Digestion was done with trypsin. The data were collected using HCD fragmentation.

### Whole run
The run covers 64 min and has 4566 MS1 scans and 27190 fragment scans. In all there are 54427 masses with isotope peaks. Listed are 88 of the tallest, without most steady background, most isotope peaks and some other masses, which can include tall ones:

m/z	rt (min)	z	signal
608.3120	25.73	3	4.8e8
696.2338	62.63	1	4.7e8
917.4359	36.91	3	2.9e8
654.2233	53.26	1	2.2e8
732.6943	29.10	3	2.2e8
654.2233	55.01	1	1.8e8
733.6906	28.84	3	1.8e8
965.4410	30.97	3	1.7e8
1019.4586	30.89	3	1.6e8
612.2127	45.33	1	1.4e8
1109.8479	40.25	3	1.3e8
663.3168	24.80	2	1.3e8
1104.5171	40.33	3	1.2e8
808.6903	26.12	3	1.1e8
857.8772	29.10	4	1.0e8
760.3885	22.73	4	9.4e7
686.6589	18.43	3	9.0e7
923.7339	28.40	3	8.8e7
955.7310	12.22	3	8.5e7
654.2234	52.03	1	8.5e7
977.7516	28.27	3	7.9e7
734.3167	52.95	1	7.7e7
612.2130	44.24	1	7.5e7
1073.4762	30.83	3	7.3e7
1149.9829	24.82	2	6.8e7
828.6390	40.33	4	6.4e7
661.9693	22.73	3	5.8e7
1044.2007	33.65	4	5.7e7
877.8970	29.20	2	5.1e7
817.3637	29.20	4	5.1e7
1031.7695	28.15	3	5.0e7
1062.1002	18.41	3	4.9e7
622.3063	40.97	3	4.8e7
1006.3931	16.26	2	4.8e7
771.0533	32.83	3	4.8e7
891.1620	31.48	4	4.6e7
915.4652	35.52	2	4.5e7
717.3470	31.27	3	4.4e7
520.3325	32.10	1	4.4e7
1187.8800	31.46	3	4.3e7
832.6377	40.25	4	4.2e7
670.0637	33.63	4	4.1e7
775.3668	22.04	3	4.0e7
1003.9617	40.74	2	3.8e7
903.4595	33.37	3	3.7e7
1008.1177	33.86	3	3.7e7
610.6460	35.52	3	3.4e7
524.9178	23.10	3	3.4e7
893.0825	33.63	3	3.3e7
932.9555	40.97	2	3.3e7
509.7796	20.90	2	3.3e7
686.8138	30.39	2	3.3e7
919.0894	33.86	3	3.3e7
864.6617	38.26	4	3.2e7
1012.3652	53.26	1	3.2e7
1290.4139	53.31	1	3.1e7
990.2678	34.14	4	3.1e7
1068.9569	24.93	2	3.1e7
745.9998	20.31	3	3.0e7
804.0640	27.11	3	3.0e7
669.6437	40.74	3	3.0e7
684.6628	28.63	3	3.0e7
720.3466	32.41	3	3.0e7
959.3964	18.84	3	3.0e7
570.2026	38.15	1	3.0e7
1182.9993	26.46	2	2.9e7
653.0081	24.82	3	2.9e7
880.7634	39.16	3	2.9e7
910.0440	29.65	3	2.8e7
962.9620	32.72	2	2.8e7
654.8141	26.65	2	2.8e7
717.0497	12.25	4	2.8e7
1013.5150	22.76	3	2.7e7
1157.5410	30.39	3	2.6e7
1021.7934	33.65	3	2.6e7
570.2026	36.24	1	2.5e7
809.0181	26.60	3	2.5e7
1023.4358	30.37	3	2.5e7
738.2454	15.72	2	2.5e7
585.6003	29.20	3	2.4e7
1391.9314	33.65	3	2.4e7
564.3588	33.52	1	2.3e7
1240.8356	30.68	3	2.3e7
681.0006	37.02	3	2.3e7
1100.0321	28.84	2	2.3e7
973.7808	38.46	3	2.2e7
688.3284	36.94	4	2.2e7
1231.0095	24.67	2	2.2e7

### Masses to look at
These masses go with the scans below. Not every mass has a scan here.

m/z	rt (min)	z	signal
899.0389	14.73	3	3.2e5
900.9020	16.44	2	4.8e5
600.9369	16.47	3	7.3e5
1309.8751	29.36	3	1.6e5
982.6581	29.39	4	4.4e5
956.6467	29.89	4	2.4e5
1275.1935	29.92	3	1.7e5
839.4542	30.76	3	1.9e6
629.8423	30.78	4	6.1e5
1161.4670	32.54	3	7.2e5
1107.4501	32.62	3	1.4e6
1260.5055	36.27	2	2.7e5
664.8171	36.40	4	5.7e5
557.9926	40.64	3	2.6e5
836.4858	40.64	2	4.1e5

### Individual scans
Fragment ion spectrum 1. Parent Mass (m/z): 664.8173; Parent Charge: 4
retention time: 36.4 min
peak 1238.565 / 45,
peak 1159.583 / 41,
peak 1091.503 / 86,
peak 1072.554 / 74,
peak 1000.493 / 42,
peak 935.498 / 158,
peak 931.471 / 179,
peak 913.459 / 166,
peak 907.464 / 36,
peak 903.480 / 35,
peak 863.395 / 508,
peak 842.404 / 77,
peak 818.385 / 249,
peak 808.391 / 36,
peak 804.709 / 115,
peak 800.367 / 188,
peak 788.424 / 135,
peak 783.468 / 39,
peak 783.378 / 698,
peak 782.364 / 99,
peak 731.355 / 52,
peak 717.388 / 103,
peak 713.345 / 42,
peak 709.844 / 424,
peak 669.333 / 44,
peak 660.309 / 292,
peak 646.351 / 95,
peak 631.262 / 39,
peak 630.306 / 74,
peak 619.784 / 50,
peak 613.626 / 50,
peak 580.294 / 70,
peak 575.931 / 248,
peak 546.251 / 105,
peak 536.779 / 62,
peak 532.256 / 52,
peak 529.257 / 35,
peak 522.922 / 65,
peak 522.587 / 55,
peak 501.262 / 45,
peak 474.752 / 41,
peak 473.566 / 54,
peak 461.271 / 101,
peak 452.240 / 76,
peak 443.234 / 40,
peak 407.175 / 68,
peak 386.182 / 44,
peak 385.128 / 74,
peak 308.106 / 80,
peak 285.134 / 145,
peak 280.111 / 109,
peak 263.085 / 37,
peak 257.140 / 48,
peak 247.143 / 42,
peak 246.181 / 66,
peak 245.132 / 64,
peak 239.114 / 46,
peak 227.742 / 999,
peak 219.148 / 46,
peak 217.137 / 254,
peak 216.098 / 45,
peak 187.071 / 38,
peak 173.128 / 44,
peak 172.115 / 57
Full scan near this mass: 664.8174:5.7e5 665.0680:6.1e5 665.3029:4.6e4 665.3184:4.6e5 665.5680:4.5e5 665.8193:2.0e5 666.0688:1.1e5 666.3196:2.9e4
Peptide: MLFHTTSLC[+57.0215]FVC[+57.0215]SHFAAGQSQVK
Confidence: 99%
Alternatives: n/a
Fragment annotation: 216.10 QS internal | 217.14 a2 | 219.15 FV-CO internal | 239.11 HT internal | 245.13 b2 | 246.18 y2 | 247.14 FV internal | 257.14 FH-CO internal | 280.11 C[+57.0215]F-CO internal | 285.13 FH internal | 308.11 C[+57.0215]F internal | 385.13 C[+57.0215]SH internal | 386.18 FHT internal | 407.18 C[+57.0215]FV internal | 461.27 y4 | 473.57 y13(3+) | 501.26 a4 | 522.59 y14(3+) | 522.92 y14(3+) 13C | 529.26 b4 | 536.78 y10(2+) | 546.25 b9(2+) | 575.93 y15(3+) | 580.29 y11(2+) | 613.63 y16(3+) | 619.78 b10(2+) | 630.31 b5 | 646.35 y6 | 660.31 y12(2+) | 709.84 y13(2+) | 713.35 b6-H2O | 717.39 y7 | 731.36 b6 | 783.38 y14(2+) | 788.42 y8 | 800.37 b7-H2O | 804.71 y21(3+) | 818.39 b7 | 842.40 y22(3+) | 863.40 y15(2+) | 913.46 b8-H2O | 931.47 b8 | 935.50 y9 | 1072.55 y10 | 1091.50 b9 | 1159.58 y11 | 1238.57 b10

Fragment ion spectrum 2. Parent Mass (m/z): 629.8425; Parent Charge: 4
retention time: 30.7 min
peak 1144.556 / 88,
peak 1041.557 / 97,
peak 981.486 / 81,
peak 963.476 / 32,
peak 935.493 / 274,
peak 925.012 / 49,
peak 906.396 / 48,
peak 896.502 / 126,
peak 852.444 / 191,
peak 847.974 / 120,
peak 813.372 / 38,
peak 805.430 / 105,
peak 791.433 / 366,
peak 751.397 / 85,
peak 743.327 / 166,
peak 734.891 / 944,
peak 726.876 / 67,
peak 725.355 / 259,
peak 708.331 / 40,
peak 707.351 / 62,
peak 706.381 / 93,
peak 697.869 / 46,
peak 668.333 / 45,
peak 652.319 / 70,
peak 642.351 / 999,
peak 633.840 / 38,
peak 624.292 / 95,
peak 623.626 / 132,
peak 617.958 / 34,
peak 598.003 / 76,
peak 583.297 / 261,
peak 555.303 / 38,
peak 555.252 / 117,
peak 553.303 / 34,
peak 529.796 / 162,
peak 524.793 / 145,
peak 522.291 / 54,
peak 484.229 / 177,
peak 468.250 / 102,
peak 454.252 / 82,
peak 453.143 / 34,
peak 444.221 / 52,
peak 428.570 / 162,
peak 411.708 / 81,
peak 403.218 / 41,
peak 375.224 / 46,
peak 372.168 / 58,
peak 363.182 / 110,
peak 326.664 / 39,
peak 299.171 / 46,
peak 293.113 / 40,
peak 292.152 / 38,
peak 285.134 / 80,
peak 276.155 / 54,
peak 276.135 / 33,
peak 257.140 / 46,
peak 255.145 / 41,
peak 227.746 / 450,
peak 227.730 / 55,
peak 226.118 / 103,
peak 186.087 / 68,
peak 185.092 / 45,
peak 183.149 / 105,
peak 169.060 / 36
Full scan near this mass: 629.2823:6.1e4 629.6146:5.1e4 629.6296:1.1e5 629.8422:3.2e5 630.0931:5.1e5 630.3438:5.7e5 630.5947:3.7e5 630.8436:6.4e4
Peptide: SPGQGQLGPLLGQPQPRPPPQGGPR
Confidence: 85%
Alternatives: something else (confidence 15%)
Fragment annotation: 185.09 b2 | 186.09 GQ internal | 226.12 QP internal | 255.15 y2-NH3 | 299.17 GQL internal | 403.22 y8(2+) | 428.57 y12(3+) | 529.80 y10(2+) | 555.25 b6 | 598.00 y17(3+) | 633.84 y12-NH3(2+) | 642.35 y12(2+) | 668.33 b7 | 697.87 y13-NH3(2+) | 706.38 y13(2+) | 707.35 b8-H2O | 708.33 b8-NH3 | 725.36 b8 | 734.89 y14(2+) | 791.43 y15(2+) | 805.43 y8 | 847.97 y16(2+) | 896.50 y17(2+) | 925.01 y18(2+) | 935.49 b10 | 1041.56 y10-NH3
Likely also present: HFAGAVC[+57.0215]YETTQFVEK [z=3] - 276.16 y2 | 285.13 b2 | 375.22 y3 | 484.23 b5 | 522.29 y4 | 583.30 b6 | 743.33 b7 | 751.40 y6 | 852.44 y7 | 906.40 b8 | 981.49 y8 | 1144.56 y9

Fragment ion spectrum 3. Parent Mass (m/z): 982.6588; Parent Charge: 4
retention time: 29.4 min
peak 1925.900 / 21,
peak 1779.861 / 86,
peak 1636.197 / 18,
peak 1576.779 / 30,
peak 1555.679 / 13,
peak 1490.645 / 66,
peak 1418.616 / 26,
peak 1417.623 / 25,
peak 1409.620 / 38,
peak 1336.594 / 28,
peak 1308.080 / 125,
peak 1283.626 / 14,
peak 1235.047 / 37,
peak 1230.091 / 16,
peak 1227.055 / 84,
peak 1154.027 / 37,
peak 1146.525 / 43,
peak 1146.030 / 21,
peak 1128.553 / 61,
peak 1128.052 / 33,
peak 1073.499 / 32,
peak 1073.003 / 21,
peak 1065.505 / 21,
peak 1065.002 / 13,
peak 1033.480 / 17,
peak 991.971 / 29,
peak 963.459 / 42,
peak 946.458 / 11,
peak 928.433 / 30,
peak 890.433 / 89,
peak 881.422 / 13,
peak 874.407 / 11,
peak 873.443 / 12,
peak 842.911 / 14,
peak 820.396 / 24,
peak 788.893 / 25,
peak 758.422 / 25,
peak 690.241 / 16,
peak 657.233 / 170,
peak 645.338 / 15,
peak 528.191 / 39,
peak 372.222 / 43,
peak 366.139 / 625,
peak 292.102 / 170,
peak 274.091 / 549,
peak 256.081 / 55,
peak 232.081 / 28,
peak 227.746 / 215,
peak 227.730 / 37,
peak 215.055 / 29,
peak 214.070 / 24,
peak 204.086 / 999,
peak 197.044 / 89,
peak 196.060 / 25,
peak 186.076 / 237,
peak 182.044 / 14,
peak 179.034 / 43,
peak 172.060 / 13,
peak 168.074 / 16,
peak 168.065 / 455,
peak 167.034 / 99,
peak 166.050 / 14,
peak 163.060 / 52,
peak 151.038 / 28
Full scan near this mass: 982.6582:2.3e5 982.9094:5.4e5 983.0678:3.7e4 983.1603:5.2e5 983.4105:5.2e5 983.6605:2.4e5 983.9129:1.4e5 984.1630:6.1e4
Peptide: KN[+2350.8304]STLC[+57.0215]DLC[+57.0215]IGPAK
Confidence: 90%
Alternatives: n/a
Fragment annotation: 168.07 oxonium HexNAc-2H2O | 186.08 oxonium HexNAc-H2O | 204.09 oxonium HexNAc | 274.09 oxonium NeuAc-H2O | 292.10 oxonium NeuAc | 366.14 oxonium HexHexNAc | 372.22 y4 | 528.19 oxonium Hex2HexNAc | 645.34 y6 | 657.23 oxonium HexHexNAcNeuAc | 758.42 y7 | 788.89 Y0(2+) | 873.44 y8 | 890.43 Y1(2+) | 963.46 Y1+Fuc(2+) | 991.97 Y2(2+) | 1033.48 y9 | 1065.00 Y2+Fuc(2+) | 1065.51 Y2+Fuc(2+) 13C | 1073.00 Y3(2+) | 1073.50 Y3(2+) 13C | 1128.55 y10-H2O | 1154.03 Y4(2+) | 1235.05 Y5(2+) | 1576.78 Y0 | 1779.86 Y1 | 1925.90 Y1+Fuc

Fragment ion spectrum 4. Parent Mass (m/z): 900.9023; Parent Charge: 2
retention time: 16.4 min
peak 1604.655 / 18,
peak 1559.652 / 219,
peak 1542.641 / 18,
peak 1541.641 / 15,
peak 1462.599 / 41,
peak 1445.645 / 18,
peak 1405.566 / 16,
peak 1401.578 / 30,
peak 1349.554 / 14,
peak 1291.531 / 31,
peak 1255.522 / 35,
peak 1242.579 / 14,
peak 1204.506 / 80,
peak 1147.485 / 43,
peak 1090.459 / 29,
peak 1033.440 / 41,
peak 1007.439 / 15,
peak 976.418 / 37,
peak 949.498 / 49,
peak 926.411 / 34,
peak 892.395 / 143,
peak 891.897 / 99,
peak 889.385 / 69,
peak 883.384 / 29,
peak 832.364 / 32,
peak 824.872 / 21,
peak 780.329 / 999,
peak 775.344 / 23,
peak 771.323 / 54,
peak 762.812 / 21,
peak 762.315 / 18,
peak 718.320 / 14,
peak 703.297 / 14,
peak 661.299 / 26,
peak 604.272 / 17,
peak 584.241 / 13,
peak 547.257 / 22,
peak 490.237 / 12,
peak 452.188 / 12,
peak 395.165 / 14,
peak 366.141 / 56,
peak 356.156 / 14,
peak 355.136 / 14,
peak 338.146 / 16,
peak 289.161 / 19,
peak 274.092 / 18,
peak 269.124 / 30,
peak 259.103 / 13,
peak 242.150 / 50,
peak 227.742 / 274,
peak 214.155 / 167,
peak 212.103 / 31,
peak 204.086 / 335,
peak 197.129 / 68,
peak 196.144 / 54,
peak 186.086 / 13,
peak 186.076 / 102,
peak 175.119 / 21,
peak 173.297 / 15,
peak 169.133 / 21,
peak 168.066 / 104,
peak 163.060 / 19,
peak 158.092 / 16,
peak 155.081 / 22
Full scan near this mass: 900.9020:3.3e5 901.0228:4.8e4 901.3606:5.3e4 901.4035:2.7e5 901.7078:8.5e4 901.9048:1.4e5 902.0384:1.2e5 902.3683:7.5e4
Peptide: QIPGGGSGGGGSGGGGGGGGSGGGR
Confidence: 95%
Alternatives: n/a
Fragment annotation: 155.08 PG internal | 158.09 y1-NH3 | 175.12 y1 | 212.10 PGG internal | 214.16 a2 | 242.15 b2 | 259.10 GGGS internal | 269.12 PGGG internal | 289.16 y3 | 356.16 PGGGS internal | 490.24 y6 | 547.26 y7 | 661.30 y9 | 703.30 y21(2+) | 718.32 y10 | 771.32 y23-H2O(2+) | 775.34 y11 | 780.33 y23(2+) | 832.36 y12 | 889.39 y13 | 891.90 p-H2O(2+) | 892.40 p-NH3(2+) | 976.42 y14 | 1033.44 y15 | 1090.46 y16 | 1147.49 y17 | 1204.51 y18 | 1291.53 y19 | 1405.57 y21 | 1462.60 y22 | 1541.64 y23-H2O | 1542.64 y23-H2O 13C | 1559.65 y23

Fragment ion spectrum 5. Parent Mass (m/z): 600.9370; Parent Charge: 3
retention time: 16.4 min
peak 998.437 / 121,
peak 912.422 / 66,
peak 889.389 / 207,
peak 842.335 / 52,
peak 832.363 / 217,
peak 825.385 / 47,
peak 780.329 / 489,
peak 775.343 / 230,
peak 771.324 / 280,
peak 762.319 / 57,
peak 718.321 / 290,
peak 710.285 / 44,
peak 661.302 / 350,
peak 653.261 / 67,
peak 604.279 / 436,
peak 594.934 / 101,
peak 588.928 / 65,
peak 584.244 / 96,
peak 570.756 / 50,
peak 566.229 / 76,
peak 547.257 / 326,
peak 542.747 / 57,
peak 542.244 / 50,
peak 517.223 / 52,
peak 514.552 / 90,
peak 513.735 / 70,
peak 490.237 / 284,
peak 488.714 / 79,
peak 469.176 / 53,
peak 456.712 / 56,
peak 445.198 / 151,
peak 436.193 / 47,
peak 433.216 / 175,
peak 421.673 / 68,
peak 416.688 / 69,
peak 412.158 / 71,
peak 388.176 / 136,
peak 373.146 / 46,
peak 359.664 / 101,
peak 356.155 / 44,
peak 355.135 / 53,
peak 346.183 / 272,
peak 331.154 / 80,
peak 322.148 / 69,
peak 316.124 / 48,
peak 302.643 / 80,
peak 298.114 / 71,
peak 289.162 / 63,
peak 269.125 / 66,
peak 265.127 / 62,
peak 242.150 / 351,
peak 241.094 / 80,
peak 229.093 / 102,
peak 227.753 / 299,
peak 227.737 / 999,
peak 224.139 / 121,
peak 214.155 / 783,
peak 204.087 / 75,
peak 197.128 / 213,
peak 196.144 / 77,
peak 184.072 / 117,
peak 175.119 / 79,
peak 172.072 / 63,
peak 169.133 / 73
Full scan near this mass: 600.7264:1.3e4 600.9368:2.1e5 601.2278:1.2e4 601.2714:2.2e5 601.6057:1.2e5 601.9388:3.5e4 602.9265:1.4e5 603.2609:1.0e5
The same neutral mass as scan 4, at another charge and at about the same time. Shared peaks include that scan's y6, y7, y9, y10, y11, y12, y13 and y23(2+).
Peptide: QIPGGGSGGGGSGGGGGGGGSGGGR
Confidence: 99%
Alternatives: n/a
Fragment annotation: 172.07 GGG internal | 175.12 y1 | 214.16 a2 | 224.14 b2-H2O | 229.09 GGGG internal | 242.15 b2 | 265.13 y7-H2O(2+) | 269.13 PGGG internal | 289.16 y3 | 302.64 y8(2+) | 322.15 y9-H2O(2+) | 331.15 y9(2+) | 346.18 y4 | 356.16 PGGGS internal | 359.66 y10(2+) | 388.18 y11(2+) | 416.69 y12(2+) | 433.22 y5 | 436.19 y13-H2O(2+) | 445.20 y13(2+) | 488.71 y14(2+) | 490.24 y6 | 517.22 y15(2+) | 547.26 y7 | 594.93 p-H2O(3+) | 604.28 y8 | 661.30 y9 | 718.32 y10 | 771.32 y23-H2O(2+) | 775.34 y11 | 780.33 y23(2+) | 825.39 b11 | 832.36 y12 | 889.39 y13 | 912.42 b12

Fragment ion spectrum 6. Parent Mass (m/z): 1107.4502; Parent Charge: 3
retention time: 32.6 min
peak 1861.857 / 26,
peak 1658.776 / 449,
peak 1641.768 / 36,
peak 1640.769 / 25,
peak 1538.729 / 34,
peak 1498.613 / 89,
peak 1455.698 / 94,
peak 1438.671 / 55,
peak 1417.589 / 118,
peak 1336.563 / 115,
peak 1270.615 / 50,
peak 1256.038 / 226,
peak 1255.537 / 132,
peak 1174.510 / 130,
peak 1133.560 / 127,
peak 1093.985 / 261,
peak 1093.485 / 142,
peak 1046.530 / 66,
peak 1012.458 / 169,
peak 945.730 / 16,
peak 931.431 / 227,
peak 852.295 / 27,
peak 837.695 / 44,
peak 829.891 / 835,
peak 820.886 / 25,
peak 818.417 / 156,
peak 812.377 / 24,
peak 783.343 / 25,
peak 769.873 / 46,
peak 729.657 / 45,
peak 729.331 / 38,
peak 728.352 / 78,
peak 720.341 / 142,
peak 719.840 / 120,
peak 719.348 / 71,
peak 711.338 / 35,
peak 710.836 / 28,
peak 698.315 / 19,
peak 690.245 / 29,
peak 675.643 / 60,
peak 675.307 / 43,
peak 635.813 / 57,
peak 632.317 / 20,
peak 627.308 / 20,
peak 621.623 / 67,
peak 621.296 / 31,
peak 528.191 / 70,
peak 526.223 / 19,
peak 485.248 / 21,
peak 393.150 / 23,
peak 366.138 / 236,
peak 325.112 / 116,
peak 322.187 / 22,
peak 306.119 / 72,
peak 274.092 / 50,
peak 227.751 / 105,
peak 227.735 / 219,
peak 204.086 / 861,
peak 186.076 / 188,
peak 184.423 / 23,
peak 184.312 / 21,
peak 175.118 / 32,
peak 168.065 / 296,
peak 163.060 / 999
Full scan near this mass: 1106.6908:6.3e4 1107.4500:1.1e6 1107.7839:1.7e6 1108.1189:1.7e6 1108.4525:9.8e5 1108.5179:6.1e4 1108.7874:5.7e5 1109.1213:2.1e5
Peptide: ANHSLDVSFYFR carrying about 1865 Da of N-glycan of unsettled composition
Confidence: 90%
Alternatives: n/a
Fragment annotation: 168.07 oxonium HexNAc-2H2O | 175.12 y1 | 186.08 oxonium HexNAc-H2O | 204.09 oxonium HexNAc | 306.12 b3-NH3 | 322.19 y2 | 366.14 oxonium HexHexNAc | 393.15 b4-NH3 | 485.25 y3 | 528.19 oxonium Hex2HexNAc | 621.30 Y2(3+) | 632.32 y4 | 635.81 y10(2+) | 675.31 Y3(3+) | 675.64 Y3(3+) 13C | 719.35 y5 | 728.35 Y0(2+) | 729.33 Y4(3+) | 783.34 Y5(3+) | 818.42 y6 | 829.89 Y1(2+) | 931.43 Y2(2+) | 1012.46 Y3(2+) | 1046.53 y8 | 1093.49 Y4(2+) | 1093.99 Y4(2+) 13C | 1133.56 y9 | 1174.51 Y5(2+) | 1270.62 y10 | 1455.70 Y0 | 1658.78 Y1 | 1861.86 Y2

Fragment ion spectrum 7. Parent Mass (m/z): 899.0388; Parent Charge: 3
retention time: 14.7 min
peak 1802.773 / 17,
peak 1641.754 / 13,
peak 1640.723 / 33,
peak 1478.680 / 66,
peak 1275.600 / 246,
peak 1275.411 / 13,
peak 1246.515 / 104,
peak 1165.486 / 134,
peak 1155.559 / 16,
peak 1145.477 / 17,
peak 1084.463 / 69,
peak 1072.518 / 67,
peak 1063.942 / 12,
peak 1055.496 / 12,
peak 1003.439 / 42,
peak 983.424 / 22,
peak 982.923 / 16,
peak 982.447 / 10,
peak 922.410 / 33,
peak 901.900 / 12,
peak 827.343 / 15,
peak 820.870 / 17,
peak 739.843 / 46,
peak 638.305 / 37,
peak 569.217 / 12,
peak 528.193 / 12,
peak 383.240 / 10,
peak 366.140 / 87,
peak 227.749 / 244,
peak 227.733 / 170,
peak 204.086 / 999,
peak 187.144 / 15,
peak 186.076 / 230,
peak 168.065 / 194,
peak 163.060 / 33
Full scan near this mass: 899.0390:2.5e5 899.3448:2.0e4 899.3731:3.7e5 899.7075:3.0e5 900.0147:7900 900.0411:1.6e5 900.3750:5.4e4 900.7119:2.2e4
Peptide: TLN[+1622.5816]C[+57.0215]SGGHVK
Confidence: 90%
Alternatives: n/a
Fragment annotation: 168.07 oxonium HexNAc-2H2O | 186.08 oxonium HexNAc-H2O | 187.14 a2 | 204.09 oxonium HexNAc | 366.14 oxonium HexHexNAc | 383.24 y3 | 528.19 oxonium Hex2HexNAc | 638.31 Y1(2+) | 739.84 Y2(2+) | 820.87 Y3(2+) | 827.34 b8 | 901.90 Y4(2+) | 982.92 Y5(2+) | 983.42 Y5(2+) 13C | 1072.52 Y0 | 1275.60 Y1 | 1478.68 Y2 | 1640.72 Y3 | 1802.77 Y4

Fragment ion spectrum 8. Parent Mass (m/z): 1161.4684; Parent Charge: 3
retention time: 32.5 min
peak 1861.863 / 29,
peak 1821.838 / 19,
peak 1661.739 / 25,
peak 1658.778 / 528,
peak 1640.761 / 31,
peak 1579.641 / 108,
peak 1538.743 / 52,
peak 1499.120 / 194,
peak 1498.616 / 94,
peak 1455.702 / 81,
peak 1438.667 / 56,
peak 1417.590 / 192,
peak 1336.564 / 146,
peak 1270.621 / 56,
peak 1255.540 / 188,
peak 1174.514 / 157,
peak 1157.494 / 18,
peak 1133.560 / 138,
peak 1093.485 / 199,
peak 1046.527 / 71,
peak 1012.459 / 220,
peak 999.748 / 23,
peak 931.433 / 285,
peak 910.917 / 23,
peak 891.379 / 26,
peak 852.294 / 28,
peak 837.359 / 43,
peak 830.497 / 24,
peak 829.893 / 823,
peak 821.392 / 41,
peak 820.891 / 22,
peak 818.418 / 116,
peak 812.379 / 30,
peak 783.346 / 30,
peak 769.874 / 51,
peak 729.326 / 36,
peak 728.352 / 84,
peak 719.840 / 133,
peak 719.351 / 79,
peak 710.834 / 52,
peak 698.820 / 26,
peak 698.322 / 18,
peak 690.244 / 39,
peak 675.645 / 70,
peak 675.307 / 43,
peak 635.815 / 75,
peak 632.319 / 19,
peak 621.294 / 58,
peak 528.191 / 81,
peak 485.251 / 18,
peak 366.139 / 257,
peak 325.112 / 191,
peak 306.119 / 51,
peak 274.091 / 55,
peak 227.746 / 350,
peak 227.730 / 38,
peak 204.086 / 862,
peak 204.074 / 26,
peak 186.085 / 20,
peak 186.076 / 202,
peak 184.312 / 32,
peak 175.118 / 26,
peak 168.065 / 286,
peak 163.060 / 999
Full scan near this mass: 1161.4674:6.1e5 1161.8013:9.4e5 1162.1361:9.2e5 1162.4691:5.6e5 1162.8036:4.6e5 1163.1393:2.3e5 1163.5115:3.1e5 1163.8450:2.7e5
Peptide: ANHSLDVSFYFR with an N-glycan of about 2027 Da, composition not settled
Confidence: 90%
Alternatives: n/a
Fragment annotation: 168.07 oxonium HexNAc-2H2O | 175.12 y1 | 186.08 oxonium HexNAc-H2O | 186.09 b2 | 204.09 oxonium HexNAc | 306.12 b3-NH3 | 366.14 oxonium HexHexNAc | 485.25 y3 | 528.19 oxonium Hex2HexNAc | 621.29 Y2(3+) | 632.32 y4 | 635.82 y10(2+) | 675.31 Y3(3+) | 675.65 Y3(3+) 13C | 719.35 y5 | 728.35 Y0(2+) | 729.33 Y4(3+) | 783.35 Y5(3+) | 818.42 y6 | 829.89 Y1(2+) | 931.43 Y2(2+) | 1012.46 Y3(2+) | 1046.53 y8 | 1093.49 Y4(2+) | 1133.56 y9 | 1174.51 Y5(2+) | 1270.62 y10 | 1455.70 Y0 | 1658.78 Y1 | 1861.86 Y2

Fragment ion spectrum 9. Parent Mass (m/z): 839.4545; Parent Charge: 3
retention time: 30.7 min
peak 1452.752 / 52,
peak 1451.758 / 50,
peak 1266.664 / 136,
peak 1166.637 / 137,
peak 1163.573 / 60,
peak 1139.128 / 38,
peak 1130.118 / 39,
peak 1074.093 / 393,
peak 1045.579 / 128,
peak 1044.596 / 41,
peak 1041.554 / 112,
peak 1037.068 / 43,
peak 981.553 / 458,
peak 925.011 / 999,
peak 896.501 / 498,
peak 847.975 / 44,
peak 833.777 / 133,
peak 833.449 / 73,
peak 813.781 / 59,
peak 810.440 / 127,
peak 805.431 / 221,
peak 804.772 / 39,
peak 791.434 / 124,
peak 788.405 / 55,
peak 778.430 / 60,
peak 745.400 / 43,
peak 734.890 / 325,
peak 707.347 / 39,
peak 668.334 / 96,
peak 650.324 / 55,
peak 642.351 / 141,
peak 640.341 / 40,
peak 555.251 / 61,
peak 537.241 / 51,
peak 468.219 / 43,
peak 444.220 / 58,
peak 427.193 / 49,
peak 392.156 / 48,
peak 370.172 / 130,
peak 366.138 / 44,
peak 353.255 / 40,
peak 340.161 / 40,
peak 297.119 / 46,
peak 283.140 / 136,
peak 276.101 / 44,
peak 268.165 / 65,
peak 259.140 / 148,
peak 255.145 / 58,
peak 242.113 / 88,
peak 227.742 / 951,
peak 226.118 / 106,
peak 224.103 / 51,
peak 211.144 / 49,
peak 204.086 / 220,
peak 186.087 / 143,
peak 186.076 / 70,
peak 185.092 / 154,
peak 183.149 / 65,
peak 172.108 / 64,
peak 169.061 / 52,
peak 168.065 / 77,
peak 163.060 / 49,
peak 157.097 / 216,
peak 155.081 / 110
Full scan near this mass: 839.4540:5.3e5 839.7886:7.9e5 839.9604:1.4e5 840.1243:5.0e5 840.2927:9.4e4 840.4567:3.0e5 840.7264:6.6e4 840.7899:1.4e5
The same neutral mass as scan 2, at another charge and at about the same time. Shared peaks include that scan's b7, y8, y12(2+), y14(2+), y15(2+), y16(2+), y17(2+) and y18(2+).
Peptide: SPGQGQLGPLLGQPQPRPPPQGGPR
Confidence: 99%
Alternatives: n/a
Fragment annotation: 155.08 PG internal | 157.10 a2 | 183.15 PL-CO internal | 185.09 b2 | 186.09 GQ internal | 211.14 PL internal | 224.10 b3-H2O | 226.12 QP internal | 242.11 b3 | 255.15 y2-NH3 | 268.17 LGP internal | 283.14 PGQ internal | 340.16 PGQG internal | 370.17 b4 | 427.19 b5 | 468.22 PGQGQ internal | 537.24 b6-H2O | 555.25 b6 | 640.34 a7 | 642.35 y12(2+) | 650.32 b7-H2O | 668.33 b7 | 707.35 b8-H2O | 734.89 y14(2+) | 788.41 y8-NH3 | 791.43 y15(2+) | 805.43 y8 | 810.44 y24(3+) | 833.45 p-H2O(3+) | 833.78 p-NH3(3+) | 847.98 y16(2+) | 896.50 y17(2+) | 925.01 y18(2+) | 981.55 y19(2+) | 1037.07 y20-NH3(2+) | 1041.55 y10-NH3 | 1045.58 y20(2+) | 1074.09 y21(2+) | 1166.64 y23(2+) | 1266.66 y12-NH3 | 1451.76 y14-NH3 | 1452.75 y14-NH3 13C

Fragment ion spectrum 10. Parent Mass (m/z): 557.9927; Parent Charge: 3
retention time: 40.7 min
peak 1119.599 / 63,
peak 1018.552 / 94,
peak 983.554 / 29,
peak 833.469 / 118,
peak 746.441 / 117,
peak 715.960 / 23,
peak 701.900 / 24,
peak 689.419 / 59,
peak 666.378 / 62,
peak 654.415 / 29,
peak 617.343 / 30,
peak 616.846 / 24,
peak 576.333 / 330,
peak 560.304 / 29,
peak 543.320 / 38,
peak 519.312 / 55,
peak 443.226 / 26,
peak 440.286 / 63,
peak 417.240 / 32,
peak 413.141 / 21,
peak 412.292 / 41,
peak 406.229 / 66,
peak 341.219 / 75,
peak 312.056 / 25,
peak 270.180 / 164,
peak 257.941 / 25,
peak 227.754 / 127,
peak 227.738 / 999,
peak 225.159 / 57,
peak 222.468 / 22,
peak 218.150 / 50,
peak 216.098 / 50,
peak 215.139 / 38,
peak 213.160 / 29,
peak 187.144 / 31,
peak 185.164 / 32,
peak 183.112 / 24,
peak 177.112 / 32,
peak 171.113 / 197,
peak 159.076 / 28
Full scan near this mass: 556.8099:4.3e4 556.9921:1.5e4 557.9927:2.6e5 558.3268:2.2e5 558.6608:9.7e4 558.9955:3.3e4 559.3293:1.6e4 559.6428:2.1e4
Peptide: GLVAVITGGASGLGLSTAK
Confidence: 99%
Alternatives: n/a
Fragment annotation: 159.08 TG internal | 171.11 b2 | 185.16 LV-CO internal | 187.14 IT-CO internal | 213.16 LV internal | 215.14 IT internal | 216.10 TGG internal | 218.15 y2 | 270.18 b3 | 341.22 b4 | 406.23 y4 | 412.29 a5 | 417.24 y9(2+) | 440.29 b5 | 519.31 y5 | 560.30 y13(2+) | 576.33 y6 | 616.85 y14(2+) | 617.34 y14(2+) 13C | 654.42 b7 | 666.38 y15(2+) | 689.42 y7 | 701.90 y16(2+) | 746.44 y8 | 833.47 y9 | 983.55 b12 | 1018.55 y12 | 1119.60 y13

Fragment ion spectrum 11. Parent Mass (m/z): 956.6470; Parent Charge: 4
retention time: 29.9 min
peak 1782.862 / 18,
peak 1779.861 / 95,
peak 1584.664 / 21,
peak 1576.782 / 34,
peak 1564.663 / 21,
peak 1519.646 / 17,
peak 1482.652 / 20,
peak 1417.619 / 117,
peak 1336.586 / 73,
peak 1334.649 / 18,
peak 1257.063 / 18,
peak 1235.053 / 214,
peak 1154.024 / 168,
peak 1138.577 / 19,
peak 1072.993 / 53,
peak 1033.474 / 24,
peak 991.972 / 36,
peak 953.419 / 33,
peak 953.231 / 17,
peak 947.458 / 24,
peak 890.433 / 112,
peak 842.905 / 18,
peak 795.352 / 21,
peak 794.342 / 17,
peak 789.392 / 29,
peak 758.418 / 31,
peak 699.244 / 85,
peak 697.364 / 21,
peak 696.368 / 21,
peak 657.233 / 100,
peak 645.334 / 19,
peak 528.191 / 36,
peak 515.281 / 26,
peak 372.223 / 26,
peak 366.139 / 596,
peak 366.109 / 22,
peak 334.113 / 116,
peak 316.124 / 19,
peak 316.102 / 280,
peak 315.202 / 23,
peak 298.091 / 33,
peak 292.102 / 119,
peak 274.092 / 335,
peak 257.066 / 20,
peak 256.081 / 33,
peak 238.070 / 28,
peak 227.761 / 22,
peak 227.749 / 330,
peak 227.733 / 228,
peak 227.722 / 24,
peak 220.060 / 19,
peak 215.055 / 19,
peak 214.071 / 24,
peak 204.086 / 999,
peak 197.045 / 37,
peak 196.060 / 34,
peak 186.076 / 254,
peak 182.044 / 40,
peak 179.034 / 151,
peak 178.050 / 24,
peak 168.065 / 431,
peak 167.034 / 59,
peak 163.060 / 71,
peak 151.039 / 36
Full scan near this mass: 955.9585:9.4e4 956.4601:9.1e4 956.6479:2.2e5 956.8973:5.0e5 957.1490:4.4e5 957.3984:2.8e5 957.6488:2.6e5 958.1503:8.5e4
Peptide: KN[+2245.7990]STLC[+57.0215]DLC[+57.0215]IGPAK picked at isotope +1
Confidence: 90%
Alternatives: n/a
Fragment annotation: 168.07 oxonium HexNAc-2H2O | 186.08 oxonium HexNAc-H2O | 204.09 oxonium HexNAc | 274.09 oxonium NeuAc-H2O | 292.10 oxonium NeuAc | 315.20 y3 | 366.14 oxonium HexHexNAc | 372.22 y4 | 528.19 oxonium Hex2HexNAc | 645.33 y6 | 657.23 oxonium HexHexNAcNeuAc | 758.42 y7 | 890.43 Y1(2+) | 991.97 Y2(2+) | 1033.47 y9 | 1072.99 Y3(2+) | 1154.02 Y4(2+) | 1235.05 Y5(2+) | 1334.65 y12 | 1576.78 Y0 | 1779.86 Y1

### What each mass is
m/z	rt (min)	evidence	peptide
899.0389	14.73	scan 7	TLN[+1622.5816]C[+57.0215]SGGHVK
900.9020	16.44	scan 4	QIPGGGSGGGGSGGGGGGGGSGGGR
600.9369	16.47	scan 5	QIPGGGSGGGGSGGGGGGGGSGGGR
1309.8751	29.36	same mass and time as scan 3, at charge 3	KN[+2350.8304]STLC[+57.0215]DLC[+57.0215]IGPAK
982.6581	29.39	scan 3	KN[+2350.8304]STLC[+57.0215]DLC[+57.0215]IGPAK
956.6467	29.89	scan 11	KN[+2245.7990]STLC[+57.0215]DLC[+57.0215]IGPAK picked at isotope +1
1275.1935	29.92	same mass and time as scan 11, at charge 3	KN[+2245.7990]STLC[+57.0215]DLC[+57.0215]IGPAK picked at isotope +1
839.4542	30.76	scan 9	SPGQGQLGPLLGQPQPRPPPQGGPR
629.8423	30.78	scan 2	SPGQGQLGPLLGQPQPRPPPQGGPR
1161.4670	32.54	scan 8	ANHSLDVSFYFR plus an N-glycan near 2027 Da; its composition is open
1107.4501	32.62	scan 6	ANHSLDVSFYFR, glycosylated (about 1865 Da of glycan, composition uncertain)
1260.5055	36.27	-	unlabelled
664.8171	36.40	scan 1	MLFHTTSLC[+57.0215]FVC[+57.0215]SHFAAGQSQVK
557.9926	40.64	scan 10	GLVAVITGGASGLGLSTAK
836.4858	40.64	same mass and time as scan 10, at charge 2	GLVAVITGGASGLGLSTAK